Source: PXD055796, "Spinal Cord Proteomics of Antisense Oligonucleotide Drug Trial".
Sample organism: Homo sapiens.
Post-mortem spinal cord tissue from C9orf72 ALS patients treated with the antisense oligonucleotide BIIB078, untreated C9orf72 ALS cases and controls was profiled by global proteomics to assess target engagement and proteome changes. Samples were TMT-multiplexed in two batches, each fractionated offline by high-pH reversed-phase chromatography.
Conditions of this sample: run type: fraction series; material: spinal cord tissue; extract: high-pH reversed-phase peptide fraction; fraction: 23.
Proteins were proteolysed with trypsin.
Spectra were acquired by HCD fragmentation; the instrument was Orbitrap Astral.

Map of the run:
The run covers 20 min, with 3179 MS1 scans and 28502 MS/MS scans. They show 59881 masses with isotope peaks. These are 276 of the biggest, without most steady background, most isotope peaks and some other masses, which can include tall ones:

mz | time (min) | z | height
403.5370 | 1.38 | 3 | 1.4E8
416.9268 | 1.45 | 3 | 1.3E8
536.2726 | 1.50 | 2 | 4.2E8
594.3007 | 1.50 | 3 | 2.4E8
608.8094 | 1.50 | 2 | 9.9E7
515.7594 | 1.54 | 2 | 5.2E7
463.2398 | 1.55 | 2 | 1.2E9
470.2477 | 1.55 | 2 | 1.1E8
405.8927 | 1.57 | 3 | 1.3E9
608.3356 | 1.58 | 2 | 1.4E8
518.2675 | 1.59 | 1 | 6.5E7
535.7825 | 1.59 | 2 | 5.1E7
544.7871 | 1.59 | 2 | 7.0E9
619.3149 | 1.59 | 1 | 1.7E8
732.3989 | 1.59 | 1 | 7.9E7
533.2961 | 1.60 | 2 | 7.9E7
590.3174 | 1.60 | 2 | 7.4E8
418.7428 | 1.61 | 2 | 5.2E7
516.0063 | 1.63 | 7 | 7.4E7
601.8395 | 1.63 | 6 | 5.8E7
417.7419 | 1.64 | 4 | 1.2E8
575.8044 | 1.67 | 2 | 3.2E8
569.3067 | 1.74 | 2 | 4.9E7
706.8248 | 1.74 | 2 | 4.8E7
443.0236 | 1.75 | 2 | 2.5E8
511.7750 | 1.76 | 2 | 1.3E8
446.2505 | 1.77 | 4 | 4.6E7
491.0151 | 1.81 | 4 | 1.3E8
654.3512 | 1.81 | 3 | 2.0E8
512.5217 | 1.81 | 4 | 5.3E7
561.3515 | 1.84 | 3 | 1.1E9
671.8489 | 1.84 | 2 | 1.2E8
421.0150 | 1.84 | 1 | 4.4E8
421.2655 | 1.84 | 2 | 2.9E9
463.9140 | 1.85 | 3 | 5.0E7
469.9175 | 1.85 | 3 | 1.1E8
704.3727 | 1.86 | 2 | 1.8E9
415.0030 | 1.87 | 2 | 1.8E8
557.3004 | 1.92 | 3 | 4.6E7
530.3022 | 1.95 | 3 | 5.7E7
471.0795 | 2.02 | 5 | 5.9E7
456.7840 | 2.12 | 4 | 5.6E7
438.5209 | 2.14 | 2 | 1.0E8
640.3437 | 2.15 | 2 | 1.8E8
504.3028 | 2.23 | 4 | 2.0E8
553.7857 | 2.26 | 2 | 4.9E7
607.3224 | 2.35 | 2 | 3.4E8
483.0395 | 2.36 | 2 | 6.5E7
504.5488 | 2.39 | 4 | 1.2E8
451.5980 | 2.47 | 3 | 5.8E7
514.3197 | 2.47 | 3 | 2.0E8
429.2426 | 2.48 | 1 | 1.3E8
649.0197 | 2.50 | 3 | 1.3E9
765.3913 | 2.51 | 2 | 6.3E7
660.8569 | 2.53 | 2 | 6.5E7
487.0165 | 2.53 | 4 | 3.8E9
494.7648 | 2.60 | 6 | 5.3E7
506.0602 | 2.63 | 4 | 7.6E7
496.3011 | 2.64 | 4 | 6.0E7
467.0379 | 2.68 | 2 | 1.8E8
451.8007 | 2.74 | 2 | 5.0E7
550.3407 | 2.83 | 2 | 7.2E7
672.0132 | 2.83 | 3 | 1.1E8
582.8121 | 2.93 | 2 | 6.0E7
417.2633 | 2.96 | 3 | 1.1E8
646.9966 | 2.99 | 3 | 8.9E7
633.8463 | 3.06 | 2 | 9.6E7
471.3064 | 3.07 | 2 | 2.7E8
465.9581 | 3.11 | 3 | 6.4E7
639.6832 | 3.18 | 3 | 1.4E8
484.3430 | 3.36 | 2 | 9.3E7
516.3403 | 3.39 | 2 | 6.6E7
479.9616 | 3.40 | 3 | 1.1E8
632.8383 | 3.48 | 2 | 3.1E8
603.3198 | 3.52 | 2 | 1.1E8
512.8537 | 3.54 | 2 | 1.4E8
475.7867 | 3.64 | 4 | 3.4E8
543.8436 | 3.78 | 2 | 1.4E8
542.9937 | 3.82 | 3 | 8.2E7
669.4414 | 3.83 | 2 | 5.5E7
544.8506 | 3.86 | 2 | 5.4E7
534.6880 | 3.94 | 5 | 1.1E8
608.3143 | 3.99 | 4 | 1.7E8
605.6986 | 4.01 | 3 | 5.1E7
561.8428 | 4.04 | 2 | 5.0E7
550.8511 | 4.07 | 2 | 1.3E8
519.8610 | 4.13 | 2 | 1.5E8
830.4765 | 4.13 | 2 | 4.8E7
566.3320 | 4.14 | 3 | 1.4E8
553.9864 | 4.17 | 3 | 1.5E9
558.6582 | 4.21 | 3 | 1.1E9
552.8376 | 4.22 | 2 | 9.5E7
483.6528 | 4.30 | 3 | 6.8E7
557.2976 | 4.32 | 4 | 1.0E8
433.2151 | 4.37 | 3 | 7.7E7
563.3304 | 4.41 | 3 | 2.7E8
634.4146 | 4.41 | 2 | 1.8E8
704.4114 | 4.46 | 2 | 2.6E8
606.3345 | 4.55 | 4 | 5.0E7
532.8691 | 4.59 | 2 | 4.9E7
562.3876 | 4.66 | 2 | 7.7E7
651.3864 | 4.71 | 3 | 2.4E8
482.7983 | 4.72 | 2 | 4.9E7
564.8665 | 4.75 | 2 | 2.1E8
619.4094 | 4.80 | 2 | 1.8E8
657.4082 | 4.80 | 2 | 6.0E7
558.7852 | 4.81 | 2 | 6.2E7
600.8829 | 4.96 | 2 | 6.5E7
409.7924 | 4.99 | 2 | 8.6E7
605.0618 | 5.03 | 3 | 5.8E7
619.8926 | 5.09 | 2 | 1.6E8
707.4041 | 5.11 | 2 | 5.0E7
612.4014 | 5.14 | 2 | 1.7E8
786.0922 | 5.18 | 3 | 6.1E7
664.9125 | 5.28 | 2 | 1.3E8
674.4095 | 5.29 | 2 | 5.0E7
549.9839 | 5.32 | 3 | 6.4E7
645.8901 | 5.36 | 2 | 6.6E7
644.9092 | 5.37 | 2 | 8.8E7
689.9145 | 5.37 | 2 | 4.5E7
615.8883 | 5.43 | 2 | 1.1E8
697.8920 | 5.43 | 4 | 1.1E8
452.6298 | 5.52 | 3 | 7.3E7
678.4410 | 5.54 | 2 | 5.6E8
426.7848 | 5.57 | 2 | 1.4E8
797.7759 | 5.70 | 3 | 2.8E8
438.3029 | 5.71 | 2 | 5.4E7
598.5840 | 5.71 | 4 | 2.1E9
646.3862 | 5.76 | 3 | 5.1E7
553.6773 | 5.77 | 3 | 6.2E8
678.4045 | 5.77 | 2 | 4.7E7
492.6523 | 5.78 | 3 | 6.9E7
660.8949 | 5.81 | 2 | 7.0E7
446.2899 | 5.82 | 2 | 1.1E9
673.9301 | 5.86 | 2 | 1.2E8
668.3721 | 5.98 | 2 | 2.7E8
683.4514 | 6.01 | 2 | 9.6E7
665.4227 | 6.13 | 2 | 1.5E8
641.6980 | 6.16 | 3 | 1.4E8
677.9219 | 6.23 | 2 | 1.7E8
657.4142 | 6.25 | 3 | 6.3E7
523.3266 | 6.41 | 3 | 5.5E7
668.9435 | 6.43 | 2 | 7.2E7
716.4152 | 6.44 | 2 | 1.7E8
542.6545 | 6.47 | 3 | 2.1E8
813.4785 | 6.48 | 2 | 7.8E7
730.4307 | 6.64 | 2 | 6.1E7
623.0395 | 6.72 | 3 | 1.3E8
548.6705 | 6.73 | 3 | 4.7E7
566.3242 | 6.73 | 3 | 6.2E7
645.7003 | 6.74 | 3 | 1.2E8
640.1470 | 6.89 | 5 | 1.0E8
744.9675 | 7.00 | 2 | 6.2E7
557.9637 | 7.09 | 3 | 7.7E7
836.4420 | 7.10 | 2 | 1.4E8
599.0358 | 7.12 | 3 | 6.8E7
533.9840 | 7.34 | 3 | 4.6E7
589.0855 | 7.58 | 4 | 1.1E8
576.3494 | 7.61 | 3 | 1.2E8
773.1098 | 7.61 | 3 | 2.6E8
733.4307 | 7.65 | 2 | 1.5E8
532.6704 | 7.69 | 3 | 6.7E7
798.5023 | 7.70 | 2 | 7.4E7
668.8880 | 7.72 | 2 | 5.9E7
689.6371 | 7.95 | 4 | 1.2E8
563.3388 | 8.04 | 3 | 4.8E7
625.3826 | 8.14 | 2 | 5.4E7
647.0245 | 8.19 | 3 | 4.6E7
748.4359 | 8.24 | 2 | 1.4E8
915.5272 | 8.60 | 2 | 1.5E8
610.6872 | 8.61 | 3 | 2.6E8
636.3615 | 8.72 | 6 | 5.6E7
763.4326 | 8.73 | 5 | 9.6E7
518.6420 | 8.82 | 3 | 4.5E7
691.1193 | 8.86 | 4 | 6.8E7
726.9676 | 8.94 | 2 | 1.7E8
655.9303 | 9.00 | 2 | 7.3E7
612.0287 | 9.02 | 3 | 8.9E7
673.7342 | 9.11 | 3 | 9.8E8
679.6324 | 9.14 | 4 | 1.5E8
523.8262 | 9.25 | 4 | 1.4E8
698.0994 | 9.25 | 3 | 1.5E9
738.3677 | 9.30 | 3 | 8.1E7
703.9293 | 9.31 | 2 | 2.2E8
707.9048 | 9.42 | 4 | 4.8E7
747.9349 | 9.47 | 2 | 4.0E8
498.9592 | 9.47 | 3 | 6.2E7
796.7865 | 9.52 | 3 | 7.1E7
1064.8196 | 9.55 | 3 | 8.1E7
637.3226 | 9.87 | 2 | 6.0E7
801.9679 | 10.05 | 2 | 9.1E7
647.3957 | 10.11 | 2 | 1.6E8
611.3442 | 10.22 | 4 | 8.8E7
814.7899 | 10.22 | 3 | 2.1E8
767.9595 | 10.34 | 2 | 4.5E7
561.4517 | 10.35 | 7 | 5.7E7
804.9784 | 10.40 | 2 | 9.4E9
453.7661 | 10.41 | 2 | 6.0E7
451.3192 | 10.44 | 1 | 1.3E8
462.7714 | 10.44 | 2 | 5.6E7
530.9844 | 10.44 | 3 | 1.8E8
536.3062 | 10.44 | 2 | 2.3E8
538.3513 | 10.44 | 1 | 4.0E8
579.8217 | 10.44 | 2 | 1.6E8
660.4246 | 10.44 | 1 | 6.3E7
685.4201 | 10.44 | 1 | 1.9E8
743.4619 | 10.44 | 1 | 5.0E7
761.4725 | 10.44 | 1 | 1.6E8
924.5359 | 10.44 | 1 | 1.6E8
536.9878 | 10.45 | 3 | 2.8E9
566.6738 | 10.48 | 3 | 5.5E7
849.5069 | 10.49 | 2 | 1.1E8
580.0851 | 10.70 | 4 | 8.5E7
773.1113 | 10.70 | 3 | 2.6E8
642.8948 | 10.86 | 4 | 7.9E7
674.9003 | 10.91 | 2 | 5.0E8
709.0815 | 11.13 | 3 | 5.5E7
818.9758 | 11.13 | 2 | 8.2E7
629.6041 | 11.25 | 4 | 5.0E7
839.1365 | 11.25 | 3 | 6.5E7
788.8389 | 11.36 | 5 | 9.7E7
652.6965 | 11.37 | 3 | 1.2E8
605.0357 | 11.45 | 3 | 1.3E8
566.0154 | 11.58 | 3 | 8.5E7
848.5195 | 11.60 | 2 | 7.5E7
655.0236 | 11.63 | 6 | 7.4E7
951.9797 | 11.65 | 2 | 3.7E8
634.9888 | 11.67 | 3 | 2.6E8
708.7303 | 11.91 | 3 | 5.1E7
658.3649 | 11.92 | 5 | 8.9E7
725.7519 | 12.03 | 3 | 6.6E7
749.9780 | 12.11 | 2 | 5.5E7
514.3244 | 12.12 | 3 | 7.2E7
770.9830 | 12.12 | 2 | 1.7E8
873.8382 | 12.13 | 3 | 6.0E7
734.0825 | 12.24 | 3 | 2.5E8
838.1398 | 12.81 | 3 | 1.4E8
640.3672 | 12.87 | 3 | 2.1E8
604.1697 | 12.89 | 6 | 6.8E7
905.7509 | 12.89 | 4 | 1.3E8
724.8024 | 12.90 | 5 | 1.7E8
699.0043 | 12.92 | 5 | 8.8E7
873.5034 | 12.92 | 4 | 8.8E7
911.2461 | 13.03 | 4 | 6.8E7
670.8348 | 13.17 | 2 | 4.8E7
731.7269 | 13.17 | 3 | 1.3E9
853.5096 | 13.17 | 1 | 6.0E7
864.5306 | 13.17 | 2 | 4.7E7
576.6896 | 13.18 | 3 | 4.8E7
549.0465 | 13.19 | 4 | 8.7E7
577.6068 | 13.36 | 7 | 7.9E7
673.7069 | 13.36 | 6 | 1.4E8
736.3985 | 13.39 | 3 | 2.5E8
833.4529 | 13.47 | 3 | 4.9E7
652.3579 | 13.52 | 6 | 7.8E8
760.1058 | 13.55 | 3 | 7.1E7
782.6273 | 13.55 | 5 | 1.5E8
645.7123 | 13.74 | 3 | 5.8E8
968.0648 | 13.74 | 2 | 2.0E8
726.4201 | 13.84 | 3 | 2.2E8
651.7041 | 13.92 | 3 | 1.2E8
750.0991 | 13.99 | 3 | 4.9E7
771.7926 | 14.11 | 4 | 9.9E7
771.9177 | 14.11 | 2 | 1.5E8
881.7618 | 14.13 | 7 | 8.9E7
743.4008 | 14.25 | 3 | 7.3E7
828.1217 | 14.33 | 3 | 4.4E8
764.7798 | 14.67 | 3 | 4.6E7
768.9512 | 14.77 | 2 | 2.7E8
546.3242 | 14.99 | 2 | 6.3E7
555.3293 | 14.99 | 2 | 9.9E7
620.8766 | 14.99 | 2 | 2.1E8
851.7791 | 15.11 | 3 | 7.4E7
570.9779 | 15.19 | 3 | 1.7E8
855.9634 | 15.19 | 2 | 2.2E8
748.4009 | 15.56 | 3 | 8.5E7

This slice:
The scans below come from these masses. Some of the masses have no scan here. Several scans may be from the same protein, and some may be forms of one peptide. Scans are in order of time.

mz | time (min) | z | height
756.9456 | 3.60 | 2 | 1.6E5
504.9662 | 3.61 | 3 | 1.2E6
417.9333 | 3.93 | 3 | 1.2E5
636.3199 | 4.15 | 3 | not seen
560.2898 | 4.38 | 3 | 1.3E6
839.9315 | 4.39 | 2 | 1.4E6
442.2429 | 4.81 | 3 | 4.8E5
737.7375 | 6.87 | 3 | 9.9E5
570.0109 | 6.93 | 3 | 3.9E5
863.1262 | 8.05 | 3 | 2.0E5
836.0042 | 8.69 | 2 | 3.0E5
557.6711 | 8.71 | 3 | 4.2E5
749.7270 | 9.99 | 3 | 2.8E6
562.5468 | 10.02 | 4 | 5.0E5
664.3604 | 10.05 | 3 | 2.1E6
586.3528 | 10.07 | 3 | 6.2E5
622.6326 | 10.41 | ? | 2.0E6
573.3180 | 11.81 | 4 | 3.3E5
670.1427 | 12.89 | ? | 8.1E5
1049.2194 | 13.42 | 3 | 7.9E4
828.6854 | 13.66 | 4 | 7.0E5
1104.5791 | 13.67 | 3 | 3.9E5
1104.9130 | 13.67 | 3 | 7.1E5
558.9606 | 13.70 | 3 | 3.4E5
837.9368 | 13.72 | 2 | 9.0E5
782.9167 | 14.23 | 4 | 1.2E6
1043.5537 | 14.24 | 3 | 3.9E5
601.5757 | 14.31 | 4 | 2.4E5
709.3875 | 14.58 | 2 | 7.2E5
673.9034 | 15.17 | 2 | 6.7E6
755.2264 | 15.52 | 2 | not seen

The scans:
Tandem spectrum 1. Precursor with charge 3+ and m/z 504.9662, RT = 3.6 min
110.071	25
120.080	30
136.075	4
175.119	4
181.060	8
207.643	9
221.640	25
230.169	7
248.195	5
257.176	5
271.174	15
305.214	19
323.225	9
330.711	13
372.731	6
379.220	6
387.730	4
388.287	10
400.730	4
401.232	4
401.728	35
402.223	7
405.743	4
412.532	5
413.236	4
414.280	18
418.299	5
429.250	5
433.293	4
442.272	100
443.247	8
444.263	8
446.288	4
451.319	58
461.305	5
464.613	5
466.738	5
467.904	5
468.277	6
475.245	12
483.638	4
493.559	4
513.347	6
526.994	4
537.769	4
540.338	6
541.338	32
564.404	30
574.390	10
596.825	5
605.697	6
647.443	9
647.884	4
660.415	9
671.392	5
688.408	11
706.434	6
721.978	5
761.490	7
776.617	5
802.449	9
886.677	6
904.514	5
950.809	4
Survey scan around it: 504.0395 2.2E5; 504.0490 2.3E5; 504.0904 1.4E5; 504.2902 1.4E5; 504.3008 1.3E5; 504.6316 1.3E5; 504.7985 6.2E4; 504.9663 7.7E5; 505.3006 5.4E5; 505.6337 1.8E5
Possible identities:
#1 [TMTpro]-HVFNM[Oxidation]LK[TMTpro] (99%)
From: Amyloid-beta precursor protein (APP, P05067)
Fragment matches: 110.071 -> imm H, 120.080 -> imm F, 221.640 -> b1^2+, 271.174 -> b2^2+, 305.214 -> cleaved tag, 401.728 -> b4^2+, 414.280 -> a1, 442.272 -> b1, 451.319 -> y1, 466.738 -> b5-NH3^2+, 475.245 -> b5^2+, 513.347 -> a2, 541.338 -> b2, 564.404 -> y2, 647.443 -> y3-CH4SO, 660.415 -> a3, 688.408 -> b3, 802.449 -> b4

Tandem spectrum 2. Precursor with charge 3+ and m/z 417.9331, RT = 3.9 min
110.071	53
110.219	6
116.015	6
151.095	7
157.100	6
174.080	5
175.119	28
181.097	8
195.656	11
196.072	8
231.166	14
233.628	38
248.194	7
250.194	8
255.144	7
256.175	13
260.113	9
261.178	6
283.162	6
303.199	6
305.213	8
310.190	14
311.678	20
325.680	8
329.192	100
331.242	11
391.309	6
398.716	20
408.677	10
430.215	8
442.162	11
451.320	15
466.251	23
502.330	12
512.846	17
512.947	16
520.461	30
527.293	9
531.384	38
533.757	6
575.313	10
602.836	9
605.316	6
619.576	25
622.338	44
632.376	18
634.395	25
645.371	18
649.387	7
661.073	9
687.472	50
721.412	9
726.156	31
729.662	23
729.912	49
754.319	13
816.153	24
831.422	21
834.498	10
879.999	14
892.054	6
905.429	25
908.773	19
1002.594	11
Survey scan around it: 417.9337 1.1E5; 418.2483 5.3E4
Possible identities:
#1 [TMTpro]-LLVGVHGPR (99%)
From: Filamin-A (FLNA, P21333)
Fragment matches: 110.071 -> imm H, 175.119 -> y1, 233.628 -> y4^2+, 255.144 -> y2-NH3, 283.162 -> y5^2+, 305.213 -> cleaved tag, 311.678 -> y6^2+, 329.192 -> y3, 466.251 -> y4, 531.384 -> b2, 605.316 -> y6-NH3, 622.338 -> y6, 687.472 -> b4, 721.412 -> y7, 834.498 -> y8

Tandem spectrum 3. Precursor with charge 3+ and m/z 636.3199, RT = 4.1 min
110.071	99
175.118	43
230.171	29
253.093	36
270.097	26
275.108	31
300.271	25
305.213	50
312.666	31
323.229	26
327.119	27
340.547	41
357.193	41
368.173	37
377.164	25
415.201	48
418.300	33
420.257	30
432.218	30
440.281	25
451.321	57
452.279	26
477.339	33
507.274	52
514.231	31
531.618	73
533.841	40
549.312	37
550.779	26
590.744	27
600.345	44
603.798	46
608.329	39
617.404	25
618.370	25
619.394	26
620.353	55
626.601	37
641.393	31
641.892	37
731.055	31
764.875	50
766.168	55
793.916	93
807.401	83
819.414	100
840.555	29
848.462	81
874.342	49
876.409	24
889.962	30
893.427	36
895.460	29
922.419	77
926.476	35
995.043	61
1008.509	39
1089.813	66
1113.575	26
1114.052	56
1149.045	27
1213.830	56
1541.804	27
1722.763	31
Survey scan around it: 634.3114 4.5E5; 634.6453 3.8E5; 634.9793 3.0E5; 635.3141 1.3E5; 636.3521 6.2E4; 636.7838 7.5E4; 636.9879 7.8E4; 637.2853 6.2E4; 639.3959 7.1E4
Possible identities:
#1 [TMTpro]-DSLVEHDEEFVQR (99%)
From: Protein prune homolog 2 (PRUNE2, Q8WUY3)
Fragment matches: 110.071 -> imm H, 175.118 -> y1, 305.213 -> cleaved tag, 507.274 -> b2, 549.312 -> y4, 550.779 -> b7^2+, 620.353 -> b3, 807.401 -> y6, 848.462 -> b5, 922.419 -> y7

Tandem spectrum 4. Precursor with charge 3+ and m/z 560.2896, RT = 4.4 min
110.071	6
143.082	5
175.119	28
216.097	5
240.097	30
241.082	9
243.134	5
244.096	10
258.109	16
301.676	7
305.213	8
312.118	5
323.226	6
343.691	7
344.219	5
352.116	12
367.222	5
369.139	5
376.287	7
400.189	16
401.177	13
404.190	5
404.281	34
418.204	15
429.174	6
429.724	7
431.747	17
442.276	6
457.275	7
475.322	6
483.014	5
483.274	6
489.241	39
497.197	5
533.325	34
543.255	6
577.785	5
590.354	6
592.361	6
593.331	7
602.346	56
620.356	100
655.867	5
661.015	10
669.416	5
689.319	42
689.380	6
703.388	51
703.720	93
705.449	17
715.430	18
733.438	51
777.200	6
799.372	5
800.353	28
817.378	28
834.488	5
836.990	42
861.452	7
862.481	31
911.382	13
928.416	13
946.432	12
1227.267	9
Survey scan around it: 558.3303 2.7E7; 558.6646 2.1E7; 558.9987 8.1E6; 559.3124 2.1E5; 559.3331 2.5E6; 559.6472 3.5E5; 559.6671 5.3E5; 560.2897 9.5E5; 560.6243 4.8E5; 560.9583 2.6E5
Possible identities:
#1 [TMTpro]-VESLEQEAANER (99%)
From: Amyloid-beta precursor protein (APP, P05067)
Fragment matches: 143.082 -> internal AA, 175.119 -> y1, 240.097 -> internal EQ-H2O, 243.134 -> internal LE, 258.109 -> internal EQ, 305.213 -> cleaved tag, 376.287 -> a1, 400.189 -> y3-H2O, 401.177 -> y3-NH3, 404.281 -> b1, 418.204 -> y3, 489.241 -> y4, 533.325 -> b2, 543.255 -> y5-NH3, 592.361 -> a3, 602.346 -> b3-H2O, 620.356 -> b3, 689.319 -> y6, 705.449 -> a4, 715.430 -> b4-H2O, 733.438 -> b4, 799.372 -> y7-H2O, 800.353 -> y7-NH3, 817.378 -> y7, 834.488 -> a5, 862.481 -> b5, 928.416 -> y8-H2O

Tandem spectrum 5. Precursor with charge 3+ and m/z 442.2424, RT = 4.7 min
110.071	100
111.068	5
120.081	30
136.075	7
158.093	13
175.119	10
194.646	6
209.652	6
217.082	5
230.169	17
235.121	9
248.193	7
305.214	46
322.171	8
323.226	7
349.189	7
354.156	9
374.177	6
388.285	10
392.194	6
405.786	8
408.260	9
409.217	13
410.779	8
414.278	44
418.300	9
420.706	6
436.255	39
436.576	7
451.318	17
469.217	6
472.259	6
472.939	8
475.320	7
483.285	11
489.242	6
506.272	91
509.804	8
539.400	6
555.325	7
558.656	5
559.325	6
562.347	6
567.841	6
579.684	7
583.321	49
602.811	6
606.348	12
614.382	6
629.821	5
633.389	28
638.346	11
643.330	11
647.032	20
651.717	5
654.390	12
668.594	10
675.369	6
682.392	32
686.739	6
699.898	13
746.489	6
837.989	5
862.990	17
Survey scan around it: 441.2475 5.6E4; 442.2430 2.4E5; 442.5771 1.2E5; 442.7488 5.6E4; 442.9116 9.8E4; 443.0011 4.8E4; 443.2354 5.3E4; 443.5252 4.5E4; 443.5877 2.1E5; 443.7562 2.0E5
Possible identities:
#1 [TMTpro]-MFVHPSFR (99%)
From: Protein TANC2 (TANC2, Q9HCD6)
Fragment matches: 110.071 -> imm H, 120.081 -> imm F, 158.093 -> y1-NH3, 175.119 -> y1, 235.121 -> internal HP, 305.214 -> cleaved tag, 322.171 -> y5^2+, 392.194 -> y3-NH3, 408.260 -> a1, 409.217 -> y3, 436.255 -> b1, 469.217 -> internal HPSF, 489.242 -> y4-NH3, 506.272 -> y4, 555.325 -> a2, 583.321 -> b2, 643.330 -> y5, 654.390 -> a3, 682.392 -> b3

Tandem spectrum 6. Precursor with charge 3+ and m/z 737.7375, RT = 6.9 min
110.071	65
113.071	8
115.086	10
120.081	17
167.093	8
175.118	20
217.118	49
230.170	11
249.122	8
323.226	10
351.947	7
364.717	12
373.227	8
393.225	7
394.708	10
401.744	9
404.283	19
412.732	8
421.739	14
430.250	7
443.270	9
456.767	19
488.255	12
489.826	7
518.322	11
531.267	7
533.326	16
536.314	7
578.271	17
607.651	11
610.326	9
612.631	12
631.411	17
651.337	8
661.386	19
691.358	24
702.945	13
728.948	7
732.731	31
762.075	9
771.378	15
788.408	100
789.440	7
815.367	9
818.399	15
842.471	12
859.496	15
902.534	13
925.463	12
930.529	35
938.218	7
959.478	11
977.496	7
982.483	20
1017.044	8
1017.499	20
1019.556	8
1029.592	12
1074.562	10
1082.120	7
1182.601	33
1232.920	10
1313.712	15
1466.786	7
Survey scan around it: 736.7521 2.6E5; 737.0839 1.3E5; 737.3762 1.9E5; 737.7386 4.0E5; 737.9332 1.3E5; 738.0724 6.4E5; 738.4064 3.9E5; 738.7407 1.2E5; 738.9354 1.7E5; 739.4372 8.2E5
Possible identities:
#1 [TMTpro]-VNINGGAVSLGHPIGMSGAR (99%)
From: Acetyl-CoA acetyltransferase, mitochondrial (ACAT1, P24752)
Fragment matches: 110.071 -> imm H, 175.118 -> y1, 394.708 -> y8^2+, 404.283 -> b1, 518.322 -> b2, 578.271 -> y6, 631.411 -> b3, 691.358 -> y7, 771.378 -> y8-NH3, 788.408 -> y8, 842.471 -> b6-NH3, 859.496 -> b6, 902.534 -> a7, 925.463 -> y9, 930.529 -> b7, 982.483 -> y10, 1029.592 -> b8, 1182.601 -> y12

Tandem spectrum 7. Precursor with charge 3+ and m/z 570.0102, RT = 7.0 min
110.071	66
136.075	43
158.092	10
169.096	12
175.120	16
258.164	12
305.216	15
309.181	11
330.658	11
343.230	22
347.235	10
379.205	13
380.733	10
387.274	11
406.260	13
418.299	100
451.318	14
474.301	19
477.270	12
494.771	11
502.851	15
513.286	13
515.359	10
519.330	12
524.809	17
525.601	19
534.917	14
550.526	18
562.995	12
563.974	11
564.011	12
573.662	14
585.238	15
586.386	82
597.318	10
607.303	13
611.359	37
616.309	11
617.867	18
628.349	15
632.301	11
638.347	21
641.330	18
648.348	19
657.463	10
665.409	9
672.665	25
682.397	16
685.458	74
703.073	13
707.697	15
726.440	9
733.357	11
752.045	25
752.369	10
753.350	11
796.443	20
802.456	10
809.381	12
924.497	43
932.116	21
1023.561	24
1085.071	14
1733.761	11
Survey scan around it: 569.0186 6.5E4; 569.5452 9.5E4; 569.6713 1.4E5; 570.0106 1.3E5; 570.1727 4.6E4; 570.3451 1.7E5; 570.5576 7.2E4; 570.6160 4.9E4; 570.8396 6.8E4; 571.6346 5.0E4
Possible identities:
#1 [TMTpro]-LPAVVQNAHSLVR (99%)
From: L-fucose kinase (FCSK, Q8N0W3)
Fragment matches: 110.071 -> imm H, 158.092 -> y1-NH3, 169.096 -> internal PA, 175.120 -> y1, 305.216 -> cleaved tag, 387.274 -> y3, 418.299 -> b1, 474.301 -> y4, 515.359 -> b2, 564.011 -> precursor-H2O^3+, 586.386 -> b3, 611.359 -> y5, 617.867 -> b9^2+, 657.463 -> a4, 682.397 -> y6, 685.458 -> b4, 796.443 -> y7, 924.497 -> y8, 1023.561 -> y9

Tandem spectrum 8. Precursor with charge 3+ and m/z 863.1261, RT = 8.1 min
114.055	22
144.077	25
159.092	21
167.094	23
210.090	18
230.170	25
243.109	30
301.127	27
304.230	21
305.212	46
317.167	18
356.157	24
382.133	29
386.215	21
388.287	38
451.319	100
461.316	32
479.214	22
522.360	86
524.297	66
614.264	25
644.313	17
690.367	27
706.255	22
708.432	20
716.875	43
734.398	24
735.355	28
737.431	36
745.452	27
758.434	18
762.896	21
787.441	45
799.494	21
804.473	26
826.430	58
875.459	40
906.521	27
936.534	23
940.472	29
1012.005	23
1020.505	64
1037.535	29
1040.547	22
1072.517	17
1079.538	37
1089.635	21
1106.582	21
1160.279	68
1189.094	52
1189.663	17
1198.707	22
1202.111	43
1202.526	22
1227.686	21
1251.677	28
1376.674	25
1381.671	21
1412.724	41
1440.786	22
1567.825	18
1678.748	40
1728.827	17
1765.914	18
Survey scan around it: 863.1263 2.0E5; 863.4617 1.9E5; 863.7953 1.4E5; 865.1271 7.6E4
Possible identities:
#1 [TMTpro]-RPDNFIFGQSGAGNNWAK[TMTpro] (99%)
From: Tubulin beta-3 chain (TUBB3, Q13509)
Fragment matches: 159.092 -> imm W, 243.109 -> internal AGN, 451.319 -> y1, 461.316 -> b1, 522.360 -> y2, 524.297 -> b6^2+, 690.367 -> b9^2+, 708.432 -> y3, 787.441 -> b4, 804.473 -> y4-H2O, 826.430 -> b13^2+, 936.534 -> y5, 940.472 -> b15^2+, 1251.677 -> b8, 1376.674 -> y11-NH3, 1765.914 -> b14

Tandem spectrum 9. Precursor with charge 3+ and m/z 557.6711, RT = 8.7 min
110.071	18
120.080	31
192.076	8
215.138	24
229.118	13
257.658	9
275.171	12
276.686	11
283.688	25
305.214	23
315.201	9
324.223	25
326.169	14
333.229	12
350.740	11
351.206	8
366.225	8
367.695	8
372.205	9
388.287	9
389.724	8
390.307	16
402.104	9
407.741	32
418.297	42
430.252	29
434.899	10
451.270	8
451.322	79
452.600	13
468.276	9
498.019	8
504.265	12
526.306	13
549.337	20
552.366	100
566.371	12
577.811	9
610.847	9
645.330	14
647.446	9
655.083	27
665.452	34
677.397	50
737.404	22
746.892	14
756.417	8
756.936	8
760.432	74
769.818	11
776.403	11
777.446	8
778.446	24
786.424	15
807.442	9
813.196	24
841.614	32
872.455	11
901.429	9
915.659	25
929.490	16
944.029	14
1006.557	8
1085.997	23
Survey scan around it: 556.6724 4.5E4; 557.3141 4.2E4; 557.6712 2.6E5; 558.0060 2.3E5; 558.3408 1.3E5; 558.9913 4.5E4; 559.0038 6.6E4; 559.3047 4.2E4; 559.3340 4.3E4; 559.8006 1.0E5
Possible identities:
#1 [TMTpro]-IMQTVEITK[TMTpro] (99%)
From: Septin-4 (SEPTIN4, O43236)
Fragment matches: 215.138 -> internal IT, 229.118 -> internal VE, 276.686 -> y2^2+, 305.214 -> cleaved tag, 324.223 -> y3-H2O^2+, 333.229 -> y3^2+, 390.307 -> a1, 418.297 -> b1, 451.322 -> y1, 549.337 -> b2, 552.366 -> y2, 647.446 -> y3-H2O, 665.452 -> y3, 677.397 -> b3, 760.432 -> b4-H2O, 778.446 -> b4, 1006.557 -> b6

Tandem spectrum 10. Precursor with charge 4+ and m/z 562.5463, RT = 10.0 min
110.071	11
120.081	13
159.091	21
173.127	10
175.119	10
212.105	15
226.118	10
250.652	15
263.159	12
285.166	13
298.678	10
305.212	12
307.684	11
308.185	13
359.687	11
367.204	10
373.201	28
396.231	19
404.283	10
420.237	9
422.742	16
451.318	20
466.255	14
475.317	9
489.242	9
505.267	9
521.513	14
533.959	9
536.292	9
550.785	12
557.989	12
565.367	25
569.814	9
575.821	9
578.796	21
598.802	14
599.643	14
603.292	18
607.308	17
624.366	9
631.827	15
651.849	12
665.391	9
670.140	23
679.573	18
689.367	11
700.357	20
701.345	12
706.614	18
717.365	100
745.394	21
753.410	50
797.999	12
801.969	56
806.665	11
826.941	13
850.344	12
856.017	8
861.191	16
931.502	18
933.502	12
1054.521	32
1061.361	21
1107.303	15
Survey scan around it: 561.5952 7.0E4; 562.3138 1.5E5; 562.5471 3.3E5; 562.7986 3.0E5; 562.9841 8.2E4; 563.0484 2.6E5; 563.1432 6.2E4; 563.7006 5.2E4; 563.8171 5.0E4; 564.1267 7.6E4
Possible identities:
#1 [TMTpro]-HTAMVSWGGVSIPNSPFR (90%)
From: Filamin-A (FLNA, P21333)
Fragment matches: 110.071 -> imm H, 120.081 -> imm F, 159.091 -> imm W, 175.119 -> y1, 263.159 -> b2-H2O^2+, 298.678 -> b3-H2O^2+, 305.212 -> cleaved tag, 307.684 -> b3^2+, 373.201 -> b4^2+, 422.742 -> b5^2+, 466.255 -> b6^2+, 489.242 -> y4-NH3, 578.796 -> b8-H2O^2+, 603.292 -> y5-NH3, 607.308 -> b9-H2O^2+, 700.357 -> b11-H2O^2+, 717.365 -> y6, 745.394 -> b4, 931.502 -> b6

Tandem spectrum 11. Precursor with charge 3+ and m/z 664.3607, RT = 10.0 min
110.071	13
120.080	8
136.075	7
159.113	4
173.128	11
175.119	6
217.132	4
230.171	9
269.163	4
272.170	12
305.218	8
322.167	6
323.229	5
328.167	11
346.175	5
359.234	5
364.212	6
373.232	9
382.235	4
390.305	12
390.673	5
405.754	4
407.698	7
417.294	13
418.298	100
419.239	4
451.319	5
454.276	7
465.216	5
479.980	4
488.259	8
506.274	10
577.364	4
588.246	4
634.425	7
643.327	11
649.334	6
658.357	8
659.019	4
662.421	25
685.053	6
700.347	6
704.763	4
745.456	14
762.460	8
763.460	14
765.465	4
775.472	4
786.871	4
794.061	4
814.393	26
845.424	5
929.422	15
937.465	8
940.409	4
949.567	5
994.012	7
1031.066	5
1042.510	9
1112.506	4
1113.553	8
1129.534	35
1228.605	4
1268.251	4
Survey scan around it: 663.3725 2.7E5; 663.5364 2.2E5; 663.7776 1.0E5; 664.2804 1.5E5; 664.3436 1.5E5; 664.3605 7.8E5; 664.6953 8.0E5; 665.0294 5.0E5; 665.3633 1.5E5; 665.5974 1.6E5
Possible identities:
#1 [TMTpro]-IPFTVSLDNGHSFPR (99%)
From: Sushi domain-containing protein 2 (SUSD2, Q9UGT4)
Fragment matches: 110.071 -> imm H, 120.080 -> imm F, 175.119 -> y1, 272.170 -> y2, 322.167 -> y5^2+, 328.167 -> internal PFT-H2O, 346.175 -> internal PFT, 390.305 -> a1, 407.698 -> y7^2+, 418.298 -> b1, 419.239 -> y3, 465.216 -> y8^2+, 488.259 -> y4-H2O, 506.274 -> y4, 634.425 -> a3, 643.327 -> y5, 658.357 -> precursor-H2O^3+, 662.421 -> b3, 700.347 -> y6, 745.456 -> b4-H2O, 763.460 -> b4, 814.393 -> y7, 929.422 -> y8, 949.567 -> b6, 1042.510 -> y9, 1112.506 -> y10-NH3, 1129.534 -> y10, 1228.605 -> y11

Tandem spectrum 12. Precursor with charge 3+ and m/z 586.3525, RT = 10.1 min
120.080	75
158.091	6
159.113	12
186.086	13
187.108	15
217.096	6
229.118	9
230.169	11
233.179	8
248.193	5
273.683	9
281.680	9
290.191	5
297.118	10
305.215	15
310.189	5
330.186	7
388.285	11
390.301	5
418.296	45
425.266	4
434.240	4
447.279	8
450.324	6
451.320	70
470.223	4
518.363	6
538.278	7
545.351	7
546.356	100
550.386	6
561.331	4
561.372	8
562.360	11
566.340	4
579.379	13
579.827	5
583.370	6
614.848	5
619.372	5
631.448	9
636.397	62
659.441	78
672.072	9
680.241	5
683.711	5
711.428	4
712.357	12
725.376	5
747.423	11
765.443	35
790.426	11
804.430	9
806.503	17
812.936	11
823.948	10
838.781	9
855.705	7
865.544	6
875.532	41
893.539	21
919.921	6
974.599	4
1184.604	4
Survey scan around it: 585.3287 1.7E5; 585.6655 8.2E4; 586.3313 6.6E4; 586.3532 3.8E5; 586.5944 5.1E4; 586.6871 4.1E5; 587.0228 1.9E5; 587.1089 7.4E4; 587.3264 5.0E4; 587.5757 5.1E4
Possible identities:
#1 [TMTpro]-LQIFSVEGQK[TMTpro] (99%)
From: Structural maintenance of chromosomes flexible hinge domain-containing protein 1 (SMCHD1, A6NHR9)
Fragment matches: 120.080 -> imm F, 158.091 -> internal GQ-CO, 159.113 -> internal SV-CO, 186.086 -> internal GQ, 187.108 -> internal SV, 229.118 -> internal VE, 281.680 -> y2-NH3^2+, 290.191 -> y2^2+, 305.215 -> cleaved tag, 310.189 -> y3-NH3^2+, 390.301 -> a1, 418.296 -> b1, 451.320 -> y1, 518.363 -> a2, 546.356 -> b2, 562.360 -> y2-NH3, 579.379 -> y2, 619.372 -> y3-NH3, 631.448 -> a3, 636.397 -> y3, 659.441 -> b3, 747.423 -> y4-H2O, 765.443 -> y4, 806.503 -> b4, 865.544 -> a5, 875.532 -> b5-H2O, 893.539 -> b5, 974.599 -> b6-H2O

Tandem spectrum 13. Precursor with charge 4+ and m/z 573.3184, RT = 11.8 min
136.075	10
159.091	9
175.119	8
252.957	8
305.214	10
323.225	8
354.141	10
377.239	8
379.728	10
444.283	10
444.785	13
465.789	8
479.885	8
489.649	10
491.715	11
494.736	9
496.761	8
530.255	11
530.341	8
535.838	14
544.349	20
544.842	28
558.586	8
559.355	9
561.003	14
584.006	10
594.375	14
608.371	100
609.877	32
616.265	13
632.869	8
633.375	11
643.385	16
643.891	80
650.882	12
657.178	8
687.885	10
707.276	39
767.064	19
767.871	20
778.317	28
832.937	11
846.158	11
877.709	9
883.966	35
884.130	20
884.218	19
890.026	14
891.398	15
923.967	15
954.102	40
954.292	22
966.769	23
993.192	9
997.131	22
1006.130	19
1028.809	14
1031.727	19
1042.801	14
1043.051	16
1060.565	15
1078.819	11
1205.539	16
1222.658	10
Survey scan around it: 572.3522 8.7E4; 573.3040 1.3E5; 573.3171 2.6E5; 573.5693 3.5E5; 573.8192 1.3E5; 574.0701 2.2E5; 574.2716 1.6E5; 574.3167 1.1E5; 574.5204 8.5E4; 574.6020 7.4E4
Possible identities:
#1 [TMTpro]-RLEAIISGAALLADSSC[Carbamidomethyl]T[Dehydrated]R (10%)
#2 [TMTpro]-RLEAIISGAALLADS[Dehydrated]SC[Carbamidomethyl]TR (10%)
#3 [TMTpro]-RLEAIISGAALLADSS[Dehydrated]C[Carbamidomethyl]TR (10%)
#4 [TMTpro]-RLEAIISGAALLAD[Dehydrated]SSC[Carbamidomethyl]TR (5%)
Same sequence; the site is what is uncertain.
From: Catenin alpha-3 (CTNNA3, Q9UI47), if the peptide is right
Fragment matches, taking the likeliest candidate: 175.119 -> y1, 305.214 -> cleaved tag, 354.141 -> y6^2+, 444.283 -> b5^2+, 535.838 -> b7-NH3^2+, 544.349 -> b7^2+, 608.371 -> b9^2+, 643.891 -> b10^2+, 707.276 -> y6, 778.317 -> y7, 891.398 -> y8

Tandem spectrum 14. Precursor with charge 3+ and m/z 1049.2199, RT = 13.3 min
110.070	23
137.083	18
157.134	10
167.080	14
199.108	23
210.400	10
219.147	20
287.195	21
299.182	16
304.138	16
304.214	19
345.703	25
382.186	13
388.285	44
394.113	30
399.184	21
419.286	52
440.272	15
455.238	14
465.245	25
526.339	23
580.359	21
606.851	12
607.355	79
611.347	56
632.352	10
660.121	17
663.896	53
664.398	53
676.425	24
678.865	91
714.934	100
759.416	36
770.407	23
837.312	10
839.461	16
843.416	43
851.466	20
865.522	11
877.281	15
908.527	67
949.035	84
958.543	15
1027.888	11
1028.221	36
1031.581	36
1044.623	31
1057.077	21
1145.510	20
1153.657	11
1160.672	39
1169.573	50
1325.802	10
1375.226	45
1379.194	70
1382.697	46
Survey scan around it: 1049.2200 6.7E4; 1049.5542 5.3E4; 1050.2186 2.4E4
Possible identities:
#1 [TMTpro]-C[Carbamidomethyl]FK[TMTpro]PALPYLDVDM[Oxidation]MDIC[Carbamidomethyl]K[TMTpro] via the M+1 peak (30%)
#2 [TMTpro]-C[Carbamidomethyl]FK[TMTpro]PALPYLDVDMM[Oxidation]DIC[Carbamidomethyl]K[TMTpro] via the M+1 peak (25%)
Same sequence; the site is what is uncertain.
From: COP9 signalosome complex subunit 3 (COPS3, Q9UNS2), if the peptide is right
Fragment matches, taking the likeliest candidate: 465.245 -> b1, 606.851 -> b5^2+, 607.355 -> b5^2+ iso1, 611.347 -> y2, 839.461 -> y4, 1044.623 -> b3, 1325.802 -> b6

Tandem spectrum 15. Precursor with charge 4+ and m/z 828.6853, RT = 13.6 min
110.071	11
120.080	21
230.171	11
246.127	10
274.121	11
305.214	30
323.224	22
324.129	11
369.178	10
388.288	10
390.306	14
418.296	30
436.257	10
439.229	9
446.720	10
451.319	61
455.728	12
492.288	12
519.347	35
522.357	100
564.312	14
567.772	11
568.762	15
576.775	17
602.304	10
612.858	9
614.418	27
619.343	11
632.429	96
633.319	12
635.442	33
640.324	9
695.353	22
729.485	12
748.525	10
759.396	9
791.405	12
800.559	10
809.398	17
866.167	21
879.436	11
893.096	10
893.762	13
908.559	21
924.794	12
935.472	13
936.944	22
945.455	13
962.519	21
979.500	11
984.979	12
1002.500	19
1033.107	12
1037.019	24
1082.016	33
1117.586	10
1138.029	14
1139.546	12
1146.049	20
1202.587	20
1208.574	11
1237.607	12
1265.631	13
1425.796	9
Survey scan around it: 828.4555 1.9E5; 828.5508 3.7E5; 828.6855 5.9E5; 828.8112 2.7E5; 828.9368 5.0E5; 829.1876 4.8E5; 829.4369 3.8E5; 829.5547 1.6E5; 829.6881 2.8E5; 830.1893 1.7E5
Possible identities:
#1 [TMTpro]-MQMNTNQLTSIHADLC[Carbamidomethyl]QLC[Carbamidomethyl]LLAK[TMTpro] (99%)
From: COP9 signalosome complex subunit 3 (COPS3, Q9UNS2)
Fragment matches: 110.071 -> imm H, 305.214 -> cleaved tag, 324.129 -> internal HAD, 436.257 -> b1, 439.229 -> internal TSIH, 451.319 -> y1, 522.357 -> y2, 564.312 -> b2, 635.442 -> y3, 695.353 -> b3, 748.525 -> y4, 809.398 -> b4, 879.436 -> b13-NH3^2+, 908.559 -> y5, 936.944 -> b14-NH3^2+, 945.455 -> b14^2+, 1082.016 -> b16^2+, 1146.049 -> b17^2+, 1202.587 -> b18^2+, 1265.631 -> b8

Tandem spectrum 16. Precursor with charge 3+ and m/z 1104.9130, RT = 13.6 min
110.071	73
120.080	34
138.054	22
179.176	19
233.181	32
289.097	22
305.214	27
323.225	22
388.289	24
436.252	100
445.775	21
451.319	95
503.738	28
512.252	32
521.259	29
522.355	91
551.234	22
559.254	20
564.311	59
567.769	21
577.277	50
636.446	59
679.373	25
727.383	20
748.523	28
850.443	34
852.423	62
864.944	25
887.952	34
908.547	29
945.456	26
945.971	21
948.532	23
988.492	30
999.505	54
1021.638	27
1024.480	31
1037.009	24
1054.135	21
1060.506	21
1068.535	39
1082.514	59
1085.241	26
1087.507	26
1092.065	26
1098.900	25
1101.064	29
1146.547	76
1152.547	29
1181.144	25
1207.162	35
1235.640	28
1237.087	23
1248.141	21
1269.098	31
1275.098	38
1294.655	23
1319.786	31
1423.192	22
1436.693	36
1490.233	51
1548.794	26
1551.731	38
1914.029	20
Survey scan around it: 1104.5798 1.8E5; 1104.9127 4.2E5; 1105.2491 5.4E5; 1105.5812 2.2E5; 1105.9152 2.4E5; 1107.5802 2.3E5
Possible identities:
#1 [TMTpro]-MQMNTNQLTSIHADLC[Carbamidomethyl]QLC[Carbamidomethyl]LLAK[TMTpro] via the M+1 peak (99%)
From: COP9 signalosome complex subunit 3 (COPS3, Q9UNS2)
Fragment matches: 110.071 -> imm H, 305.214 -> cleaved tag, 436.252 -> b1, 451.319 -> y1, 522.355 -> y2, 564.311 -> b2, 748.523 -> y4, 852.423 -> b12^2+, 864.944 -> y12-NH3^2+, 887.952 -> b13^2+, 908.547 -> y5, 945.456 -> b14^2+, 1021.638 -> y6, 1024.480 -> b6, 1098.900 -> precursor-NH3^3+, 1152.547 -> b7, 1436.693 -> b10-NH3, 1548.794 -> b11-H2O

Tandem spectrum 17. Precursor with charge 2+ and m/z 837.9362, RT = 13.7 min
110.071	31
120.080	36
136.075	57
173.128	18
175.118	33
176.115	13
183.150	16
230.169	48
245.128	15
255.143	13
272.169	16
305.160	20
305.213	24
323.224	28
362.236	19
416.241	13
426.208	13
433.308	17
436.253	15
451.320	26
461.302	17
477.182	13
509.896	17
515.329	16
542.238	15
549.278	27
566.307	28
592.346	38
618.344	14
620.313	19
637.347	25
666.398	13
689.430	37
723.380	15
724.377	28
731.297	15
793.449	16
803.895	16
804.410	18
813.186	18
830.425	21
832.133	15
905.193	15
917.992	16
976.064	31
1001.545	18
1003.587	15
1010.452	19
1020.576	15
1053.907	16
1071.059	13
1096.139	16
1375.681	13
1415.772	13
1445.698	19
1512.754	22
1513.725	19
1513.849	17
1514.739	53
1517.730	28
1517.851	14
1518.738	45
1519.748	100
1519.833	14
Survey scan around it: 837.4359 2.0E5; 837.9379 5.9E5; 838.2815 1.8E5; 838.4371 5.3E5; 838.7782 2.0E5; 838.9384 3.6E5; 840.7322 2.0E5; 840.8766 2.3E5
Possible identities:
#1 [TMTpro]-GVMMDISAPFFR (99%)
From: UPF0462 protein C4orf33 (C4orf33, Q8N1A6)
Fragment matches: 120.080 -> imm F, 175.118 -> y1, 305.160 -> y2-NH3, 305.213 -> cleaved tag, 362.236 -> b1, 433.308 -> a2, 461.302 -> b2, 477.182 -> internal VMMD, 549.278 -> y4-NH3, 566.307 -> y4, 592.346 -> b3, 620.313 -> y5-NH3, 637.347 -> y5, 723.380 -> b4, 724.377 -> y6

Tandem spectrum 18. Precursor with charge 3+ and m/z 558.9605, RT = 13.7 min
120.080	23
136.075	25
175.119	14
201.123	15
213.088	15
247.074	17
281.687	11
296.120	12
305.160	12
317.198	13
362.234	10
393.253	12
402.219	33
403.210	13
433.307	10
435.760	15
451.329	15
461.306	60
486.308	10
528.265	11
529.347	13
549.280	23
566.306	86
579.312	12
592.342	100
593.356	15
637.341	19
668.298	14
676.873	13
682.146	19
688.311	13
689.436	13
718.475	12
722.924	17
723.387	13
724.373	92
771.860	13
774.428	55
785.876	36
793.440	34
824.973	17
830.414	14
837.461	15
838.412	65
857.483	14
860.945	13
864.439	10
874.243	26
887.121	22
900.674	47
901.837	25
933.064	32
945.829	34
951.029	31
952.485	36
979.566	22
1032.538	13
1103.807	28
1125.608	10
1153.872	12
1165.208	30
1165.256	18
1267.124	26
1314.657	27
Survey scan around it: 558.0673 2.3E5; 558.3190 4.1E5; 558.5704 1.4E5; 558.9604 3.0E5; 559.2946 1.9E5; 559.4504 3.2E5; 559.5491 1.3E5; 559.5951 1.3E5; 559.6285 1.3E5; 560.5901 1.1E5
Same neutral mass as scan 17, at another charge and at about the same time. The peaks in common include scan 17's b1, b2, b3, b4, y1, y4, y5 and y6.
Possible identities:
#1 [TMTpro]-GVMMDISAPFFR (99%)
From: UPF0462 protein C4orf33 (C4orf33, Q8N1A6)
Fragment matches: 120.080 -> imm F, 175.119 -> y1, 305.160 -> y2-NH3, 362.234 -> b1, 433.307 -> a2, 461.306 -> b2, 549.280 -> y4-NH3, 566.306 -> y4, 592.342 -> b3, 637.341 -> y5, 723.387 -> b4, 724.373 -> y6, 837.461 -> y7, 838.412 -> b5, 952.485 -> y8

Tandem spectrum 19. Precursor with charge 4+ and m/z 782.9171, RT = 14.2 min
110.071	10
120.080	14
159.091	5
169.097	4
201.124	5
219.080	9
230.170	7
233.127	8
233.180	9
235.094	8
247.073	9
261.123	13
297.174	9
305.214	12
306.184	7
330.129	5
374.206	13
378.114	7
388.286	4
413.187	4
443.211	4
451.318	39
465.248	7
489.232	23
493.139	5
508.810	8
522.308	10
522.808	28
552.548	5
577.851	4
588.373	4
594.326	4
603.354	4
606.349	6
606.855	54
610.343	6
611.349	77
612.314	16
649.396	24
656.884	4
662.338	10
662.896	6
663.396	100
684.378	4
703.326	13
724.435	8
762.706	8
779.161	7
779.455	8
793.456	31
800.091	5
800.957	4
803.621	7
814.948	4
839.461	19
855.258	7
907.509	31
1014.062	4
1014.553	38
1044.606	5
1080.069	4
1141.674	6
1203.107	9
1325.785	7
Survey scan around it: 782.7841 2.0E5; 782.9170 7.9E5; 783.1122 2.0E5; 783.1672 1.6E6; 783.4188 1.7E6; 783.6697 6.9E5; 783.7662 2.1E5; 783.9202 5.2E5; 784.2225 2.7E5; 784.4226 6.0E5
Possible identities:
#1 [TMTpro]-C[Carbamidomethyl]FK[TMTpro]PALPYLDVDMMDIC[Carbamidomethyl]K[TMTpro] (99%)
From: COP9 signalosome complex subunit 3 (COPS3, Q9UNS2)
Fragment matches: 120.080 -> imm F, 169.097 -> internal PA, 219.080 -> internal DM-CO, 233.127 -> internal PY-CO, 247.073 -> internal DM, 261.123 -> internal PY, 305.214 -> cleaved tag, 306.184 -> y2^2+, 330.129 -> internal DVD, 374.206 -> internal LPY, 378.114 -> internal DMM, 443.211 -> internal LDVD, 451.318 -> y1, 465.248 -> b1, 489.232 -> internal PYLD, 493.139 -> internal DMMD, 522.808 -> b3^2+, 594.326 -> y2-NH3, 606.855 -> b5^2+, 611.349 -> y2, 612.314 -> b2, 663.396 -> b6^2+, 703.326 -> internal PYLDVD, 724.435 -> y3, 793.456 -> b8^2+, 839.461 -> y4, 907.509 -> b10^2+, 1014.553 -> b12^2+, 1044.606 -> b3, 1080.069 -> b13^2+, 1141.674 -> b4, 1203.107 -> b15^2+, 1325.785 -> b6

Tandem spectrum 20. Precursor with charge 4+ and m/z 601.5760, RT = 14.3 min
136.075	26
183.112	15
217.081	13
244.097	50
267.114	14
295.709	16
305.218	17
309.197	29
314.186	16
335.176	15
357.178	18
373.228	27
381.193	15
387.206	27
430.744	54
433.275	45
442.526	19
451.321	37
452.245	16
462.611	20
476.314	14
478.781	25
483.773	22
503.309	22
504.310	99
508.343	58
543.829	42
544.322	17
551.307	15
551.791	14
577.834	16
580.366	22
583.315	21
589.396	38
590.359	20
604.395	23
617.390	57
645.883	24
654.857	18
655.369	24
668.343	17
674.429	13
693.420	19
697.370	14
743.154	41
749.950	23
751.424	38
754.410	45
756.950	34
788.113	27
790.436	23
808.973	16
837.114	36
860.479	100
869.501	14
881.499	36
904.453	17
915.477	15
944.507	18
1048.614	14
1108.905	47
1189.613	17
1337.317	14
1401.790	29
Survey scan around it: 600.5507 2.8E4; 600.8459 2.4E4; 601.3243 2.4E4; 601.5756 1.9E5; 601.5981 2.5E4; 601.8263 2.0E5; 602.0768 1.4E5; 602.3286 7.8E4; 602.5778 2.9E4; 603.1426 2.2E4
Possible identities:
#1 [TMTpro]-QALQDLLSEYMNNAGK[TMTpro] (90%)
From: Catenin alpha-3 (CTNNA3, Q9UI47)
Fragment matches: 136.075 -> imm Y, 357.178 -> internal LQD, 433.275 -> b1, 451.321 -> y1, 476.314 -> a2, 504.310 -> b2, 508.343 -> y2, 589.396 -> a3, 617.390 -> b3, 693.420 -> y4, 790.436 -> y5-NH3, 860.479 -> b5

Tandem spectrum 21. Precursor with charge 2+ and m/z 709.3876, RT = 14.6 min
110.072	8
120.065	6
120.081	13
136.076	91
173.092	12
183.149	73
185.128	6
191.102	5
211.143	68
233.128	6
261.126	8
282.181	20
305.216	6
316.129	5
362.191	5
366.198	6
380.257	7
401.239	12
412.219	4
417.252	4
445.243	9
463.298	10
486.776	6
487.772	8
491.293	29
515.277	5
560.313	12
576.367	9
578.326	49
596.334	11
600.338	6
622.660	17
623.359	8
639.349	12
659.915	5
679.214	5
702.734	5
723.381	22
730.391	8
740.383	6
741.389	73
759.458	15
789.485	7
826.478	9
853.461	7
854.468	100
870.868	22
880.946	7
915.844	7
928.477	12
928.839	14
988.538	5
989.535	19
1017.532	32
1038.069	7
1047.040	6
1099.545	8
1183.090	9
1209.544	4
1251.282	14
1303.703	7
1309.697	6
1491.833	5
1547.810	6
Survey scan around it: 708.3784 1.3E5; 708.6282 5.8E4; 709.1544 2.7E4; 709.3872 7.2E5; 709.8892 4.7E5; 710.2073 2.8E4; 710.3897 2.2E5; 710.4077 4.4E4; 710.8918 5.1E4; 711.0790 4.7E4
Possible identities:
#1 [TMTpro]-WSYLYPLAT (99%)
From: Sushi domain-containing protein 2 (SUSD2, Q9UGT4)
Fragment matches: 120.065 -> y1, 136.076 -> imm Y, 173.092 -> y2-H2O, 183.149 -> internal PL-CO, 185.128 -> internal LA, 191.102 -> y2, 211.143 -> internal PL, 233.128 -> internal YP-CO, 261.126 -> internal YP, 282.181 -> internal PLA, 305.216 -> cleaved tag, 401.239 -> y4, 445.243 -> internal YPLA, 463.298 -> a1, 491.293 -> b1, 560.313 -> b2-H2O, 578.326 -> b2, 723.381 -> b3-H2O, 741.389 -> b3, 826.478 -> a4, 854.468 -> b4, 989.535 -> a5, 1017.532 -> b5

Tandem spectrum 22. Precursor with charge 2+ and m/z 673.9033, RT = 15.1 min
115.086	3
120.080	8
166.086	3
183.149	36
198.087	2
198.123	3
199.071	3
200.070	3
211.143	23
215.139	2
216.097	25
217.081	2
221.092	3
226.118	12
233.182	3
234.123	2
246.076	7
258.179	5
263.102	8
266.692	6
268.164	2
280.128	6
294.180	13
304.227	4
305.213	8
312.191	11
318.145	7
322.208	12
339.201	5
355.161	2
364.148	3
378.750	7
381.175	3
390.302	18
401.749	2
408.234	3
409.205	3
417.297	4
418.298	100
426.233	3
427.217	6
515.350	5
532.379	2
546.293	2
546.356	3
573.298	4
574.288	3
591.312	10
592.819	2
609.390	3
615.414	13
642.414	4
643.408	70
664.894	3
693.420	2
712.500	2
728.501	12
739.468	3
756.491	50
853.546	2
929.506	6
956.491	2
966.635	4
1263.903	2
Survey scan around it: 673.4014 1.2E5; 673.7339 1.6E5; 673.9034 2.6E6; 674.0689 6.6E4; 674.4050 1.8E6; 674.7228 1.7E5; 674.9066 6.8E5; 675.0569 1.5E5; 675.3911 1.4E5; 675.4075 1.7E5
Possible identities:
#1 [TMTpro]-LPQLPITNF (99%)
From: Filamin-A (FLNA, P21333)
Fragment matches: 120.080 -> imm F, 166.086 -> y1, 183.149 -> internal LP-CO, 198.087 -> internal TN-H2O, 198.123 -> internal PQ-CO, 211.143 -> internal LP, 215.139 -> internal IT, 216.097 -> internal TN, 226.118 -> internal PQ, 263.102 -> y2-NH3, 280.128 -> y2, 294.180 -> internal PIT-H2O, 305.213 -> cleaved tag, 312.191 -> internal PIT, 339.201 -> internal PQL, 364.148 -> y3-NH3, 381.175 -> y3, 390.302 -> a1, 418.298 -> b1, 426.233 -> internal PITN, 515.350 -> b2, 573.298 -> y5-H2O, 574.288 -> y5-NH3, 591.312 -> y5, 615.414 -> a3, 643.408 -> b3, 664.894 -> precursor-H2O^2+, 728.501 -> a4, 739.468 -> b4-NH3, 756.491 -> b4, 853.546 -> b5, 929.506 -> y8, 966.635 -> b6

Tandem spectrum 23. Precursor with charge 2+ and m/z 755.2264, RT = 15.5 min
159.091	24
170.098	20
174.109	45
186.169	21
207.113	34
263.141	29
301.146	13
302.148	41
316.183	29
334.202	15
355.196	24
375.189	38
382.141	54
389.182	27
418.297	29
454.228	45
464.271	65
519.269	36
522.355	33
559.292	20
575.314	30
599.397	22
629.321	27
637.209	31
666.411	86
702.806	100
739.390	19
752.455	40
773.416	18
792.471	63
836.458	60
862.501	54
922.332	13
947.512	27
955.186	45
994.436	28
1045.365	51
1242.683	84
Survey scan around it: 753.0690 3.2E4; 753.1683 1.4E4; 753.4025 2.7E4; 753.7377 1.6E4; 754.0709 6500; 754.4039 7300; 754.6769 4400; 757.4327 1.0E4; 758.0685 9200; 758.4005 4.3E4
Possible identities: no peptide assigned

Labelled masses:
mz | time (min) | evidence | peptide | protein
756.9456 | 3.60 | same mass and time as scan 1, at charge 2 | [TMTpro]-HVFNM[Oxidation]LK[TMTpro] | APP
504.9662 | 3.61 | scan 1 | [TMTpro]-HVFNM[Oxidation]LK[TMTpro] | APP
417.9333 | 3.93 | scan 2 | [TMTpro]-LLVGVHGPR | FLNA
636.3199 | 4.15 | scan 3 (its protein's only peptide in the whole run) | [TMTpro]-DSLVEHDEEFVQR | PRUNE2 (rests on one peptide)
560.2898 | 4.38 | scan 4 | [TMTpro]-VESLEQEAANER | APP
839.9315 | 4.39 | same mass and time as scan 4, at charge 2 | [TMTpro]-VESLEQEAANER | APP
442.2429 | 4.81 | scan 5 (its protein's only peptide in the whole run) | [TMTpro]-MFVHPSFR | TANC2 (rests on one peptide)
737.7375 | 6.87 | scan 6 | [TMTpro]-VNINGGAVSLGHPIGMSGAR | ACAT1
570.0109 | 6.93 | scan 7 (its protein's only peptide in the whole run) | [TMTpro]-LPAVVQNAHSLVR | FCSK (rests on one peptide)
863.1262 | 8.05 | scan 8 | [TMTpro]-RPDNFIFGQSGAGNNWAK[TMTpro] | TUBB3
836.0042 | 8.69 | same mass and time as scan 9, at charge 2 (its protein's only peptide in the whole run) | [TMTpro]-IMQTVEITK[TMTpro] | SEPTIN4 (rests on one peptide)
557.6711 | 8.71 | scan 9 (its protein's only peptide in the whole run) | [TMTpro]-IMQTVEITK[TMTpro] | SEPTIN4 (rests on one peptide)
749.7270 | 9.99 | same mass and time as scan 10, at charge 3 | [TMTpro]-HTAMVSWGGVSIPNSPFR | FLNA
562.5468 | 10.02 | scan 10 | [TMTpro]-HTAMVSWGGVSIPNSPFR | FLNA
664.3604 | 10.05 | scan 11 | [TMTpro]-IPFTVSLDNGHSFPR | SUSD2
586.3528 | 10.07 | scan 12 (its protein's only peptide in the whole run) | [TMTpro]-LQIFSVEGQK[TMTpro] | SMCHD1 (rests on one peptide)
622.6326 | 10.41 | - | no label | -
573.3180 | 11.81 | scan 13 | [TMTpro]-RLEAIISGAALLADSSC[Carbamidomethyl]T[Dehydrated]R (only a guess) | CTNNA3, if the peptide is right
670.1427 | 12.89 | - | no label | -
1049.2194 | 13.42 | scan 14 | [TMTpro]-C[Carbamidomethyl]FK[TMTpro]PALPYLDVDM[Oxidation]MDIC[Carbamidomethyl]K[TMTpro] via the M+1 peak (only a guess) | COPS3, if the peptide is right
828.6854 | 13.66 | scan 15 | [TMTpro]-MQMNTNQLTSIHADLC[Carbamidomethyl]QLC[Carbamidomethyl]LLAK[TMTpro] | COPS3
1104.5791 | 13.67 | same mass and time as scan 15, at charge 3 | [TMTpro]-MQMNTNQLTSIHADLC[Carbamidomethyl]QLC[Carbamidomethyl]LLAK[TMTpro] | COPS3
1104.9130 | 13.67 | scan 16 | [TMTpro]-MQMNTNQLTSIHADLC[Carbamidomethyl]QLC[Carbamidomethyl]LLAK[TMTpro] via the M+1 peak | COPS3
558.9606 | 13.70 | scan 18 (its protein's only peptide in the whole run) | [TMTpro]-GVMMDISAPFFR | C4orf33 (rests on one peptide)
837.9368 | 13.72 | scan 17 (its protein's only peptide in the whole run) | [TMTpro]-GVMMDISAPFFR | C4orf33 (rests on one peptide)
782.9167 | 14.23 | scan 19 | [TMTpro]-C[Carbamidomethyl]FK[TMTpro]PALPYLDVDMMDIC[Carbamidomethyl]K[TMTpro] | COPS3
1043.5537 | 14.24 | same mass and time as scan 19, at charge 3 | [TMTpro]-C[Carbamidomethyl]FK[TMTpro]PALPYLDVDMMDIC[Carbamidomethyl]K[TMTpro] | COPS3
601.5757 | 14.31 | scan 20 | [TMTpro]-QALQDLLSEYMNNAGK[TMTpro] | CTNNA3
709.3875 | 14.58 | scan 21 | [TMTpro]-WSYLYPLAT | SUSD2
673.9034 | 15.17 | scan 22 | [TMTpro]-LPQLPITNF | FLNA
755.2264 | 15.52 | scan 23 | no label | -

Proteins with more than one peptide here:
- Scans 1 and 4: 2 peptides of Amyloid-beta precursor protein (APP, P05067). These scans cover residues 439-450 and 489-495 of its 770 residues.
- Scans 2, 10 and 22: 3 peptides of Filamin-A (FLNA, P21333). These scans cover residues 180-188, 743-760 and 2590-2598 of its 2647 residues.
- Scans 11 and 21: 2 peptides of Sushi domain-containing protein 2 (SUSD2, Q9UGT4). These scans cover residues 126-140 and 214-222 of its 822 residues.
- Scans 15, 16 and 19: 2 peptides of COP9 signalosome complex subunit 3 (COPS3, Q9UNS2). These scans cover residues 131-171 of its 423 residues. Scan 14 may belong here too.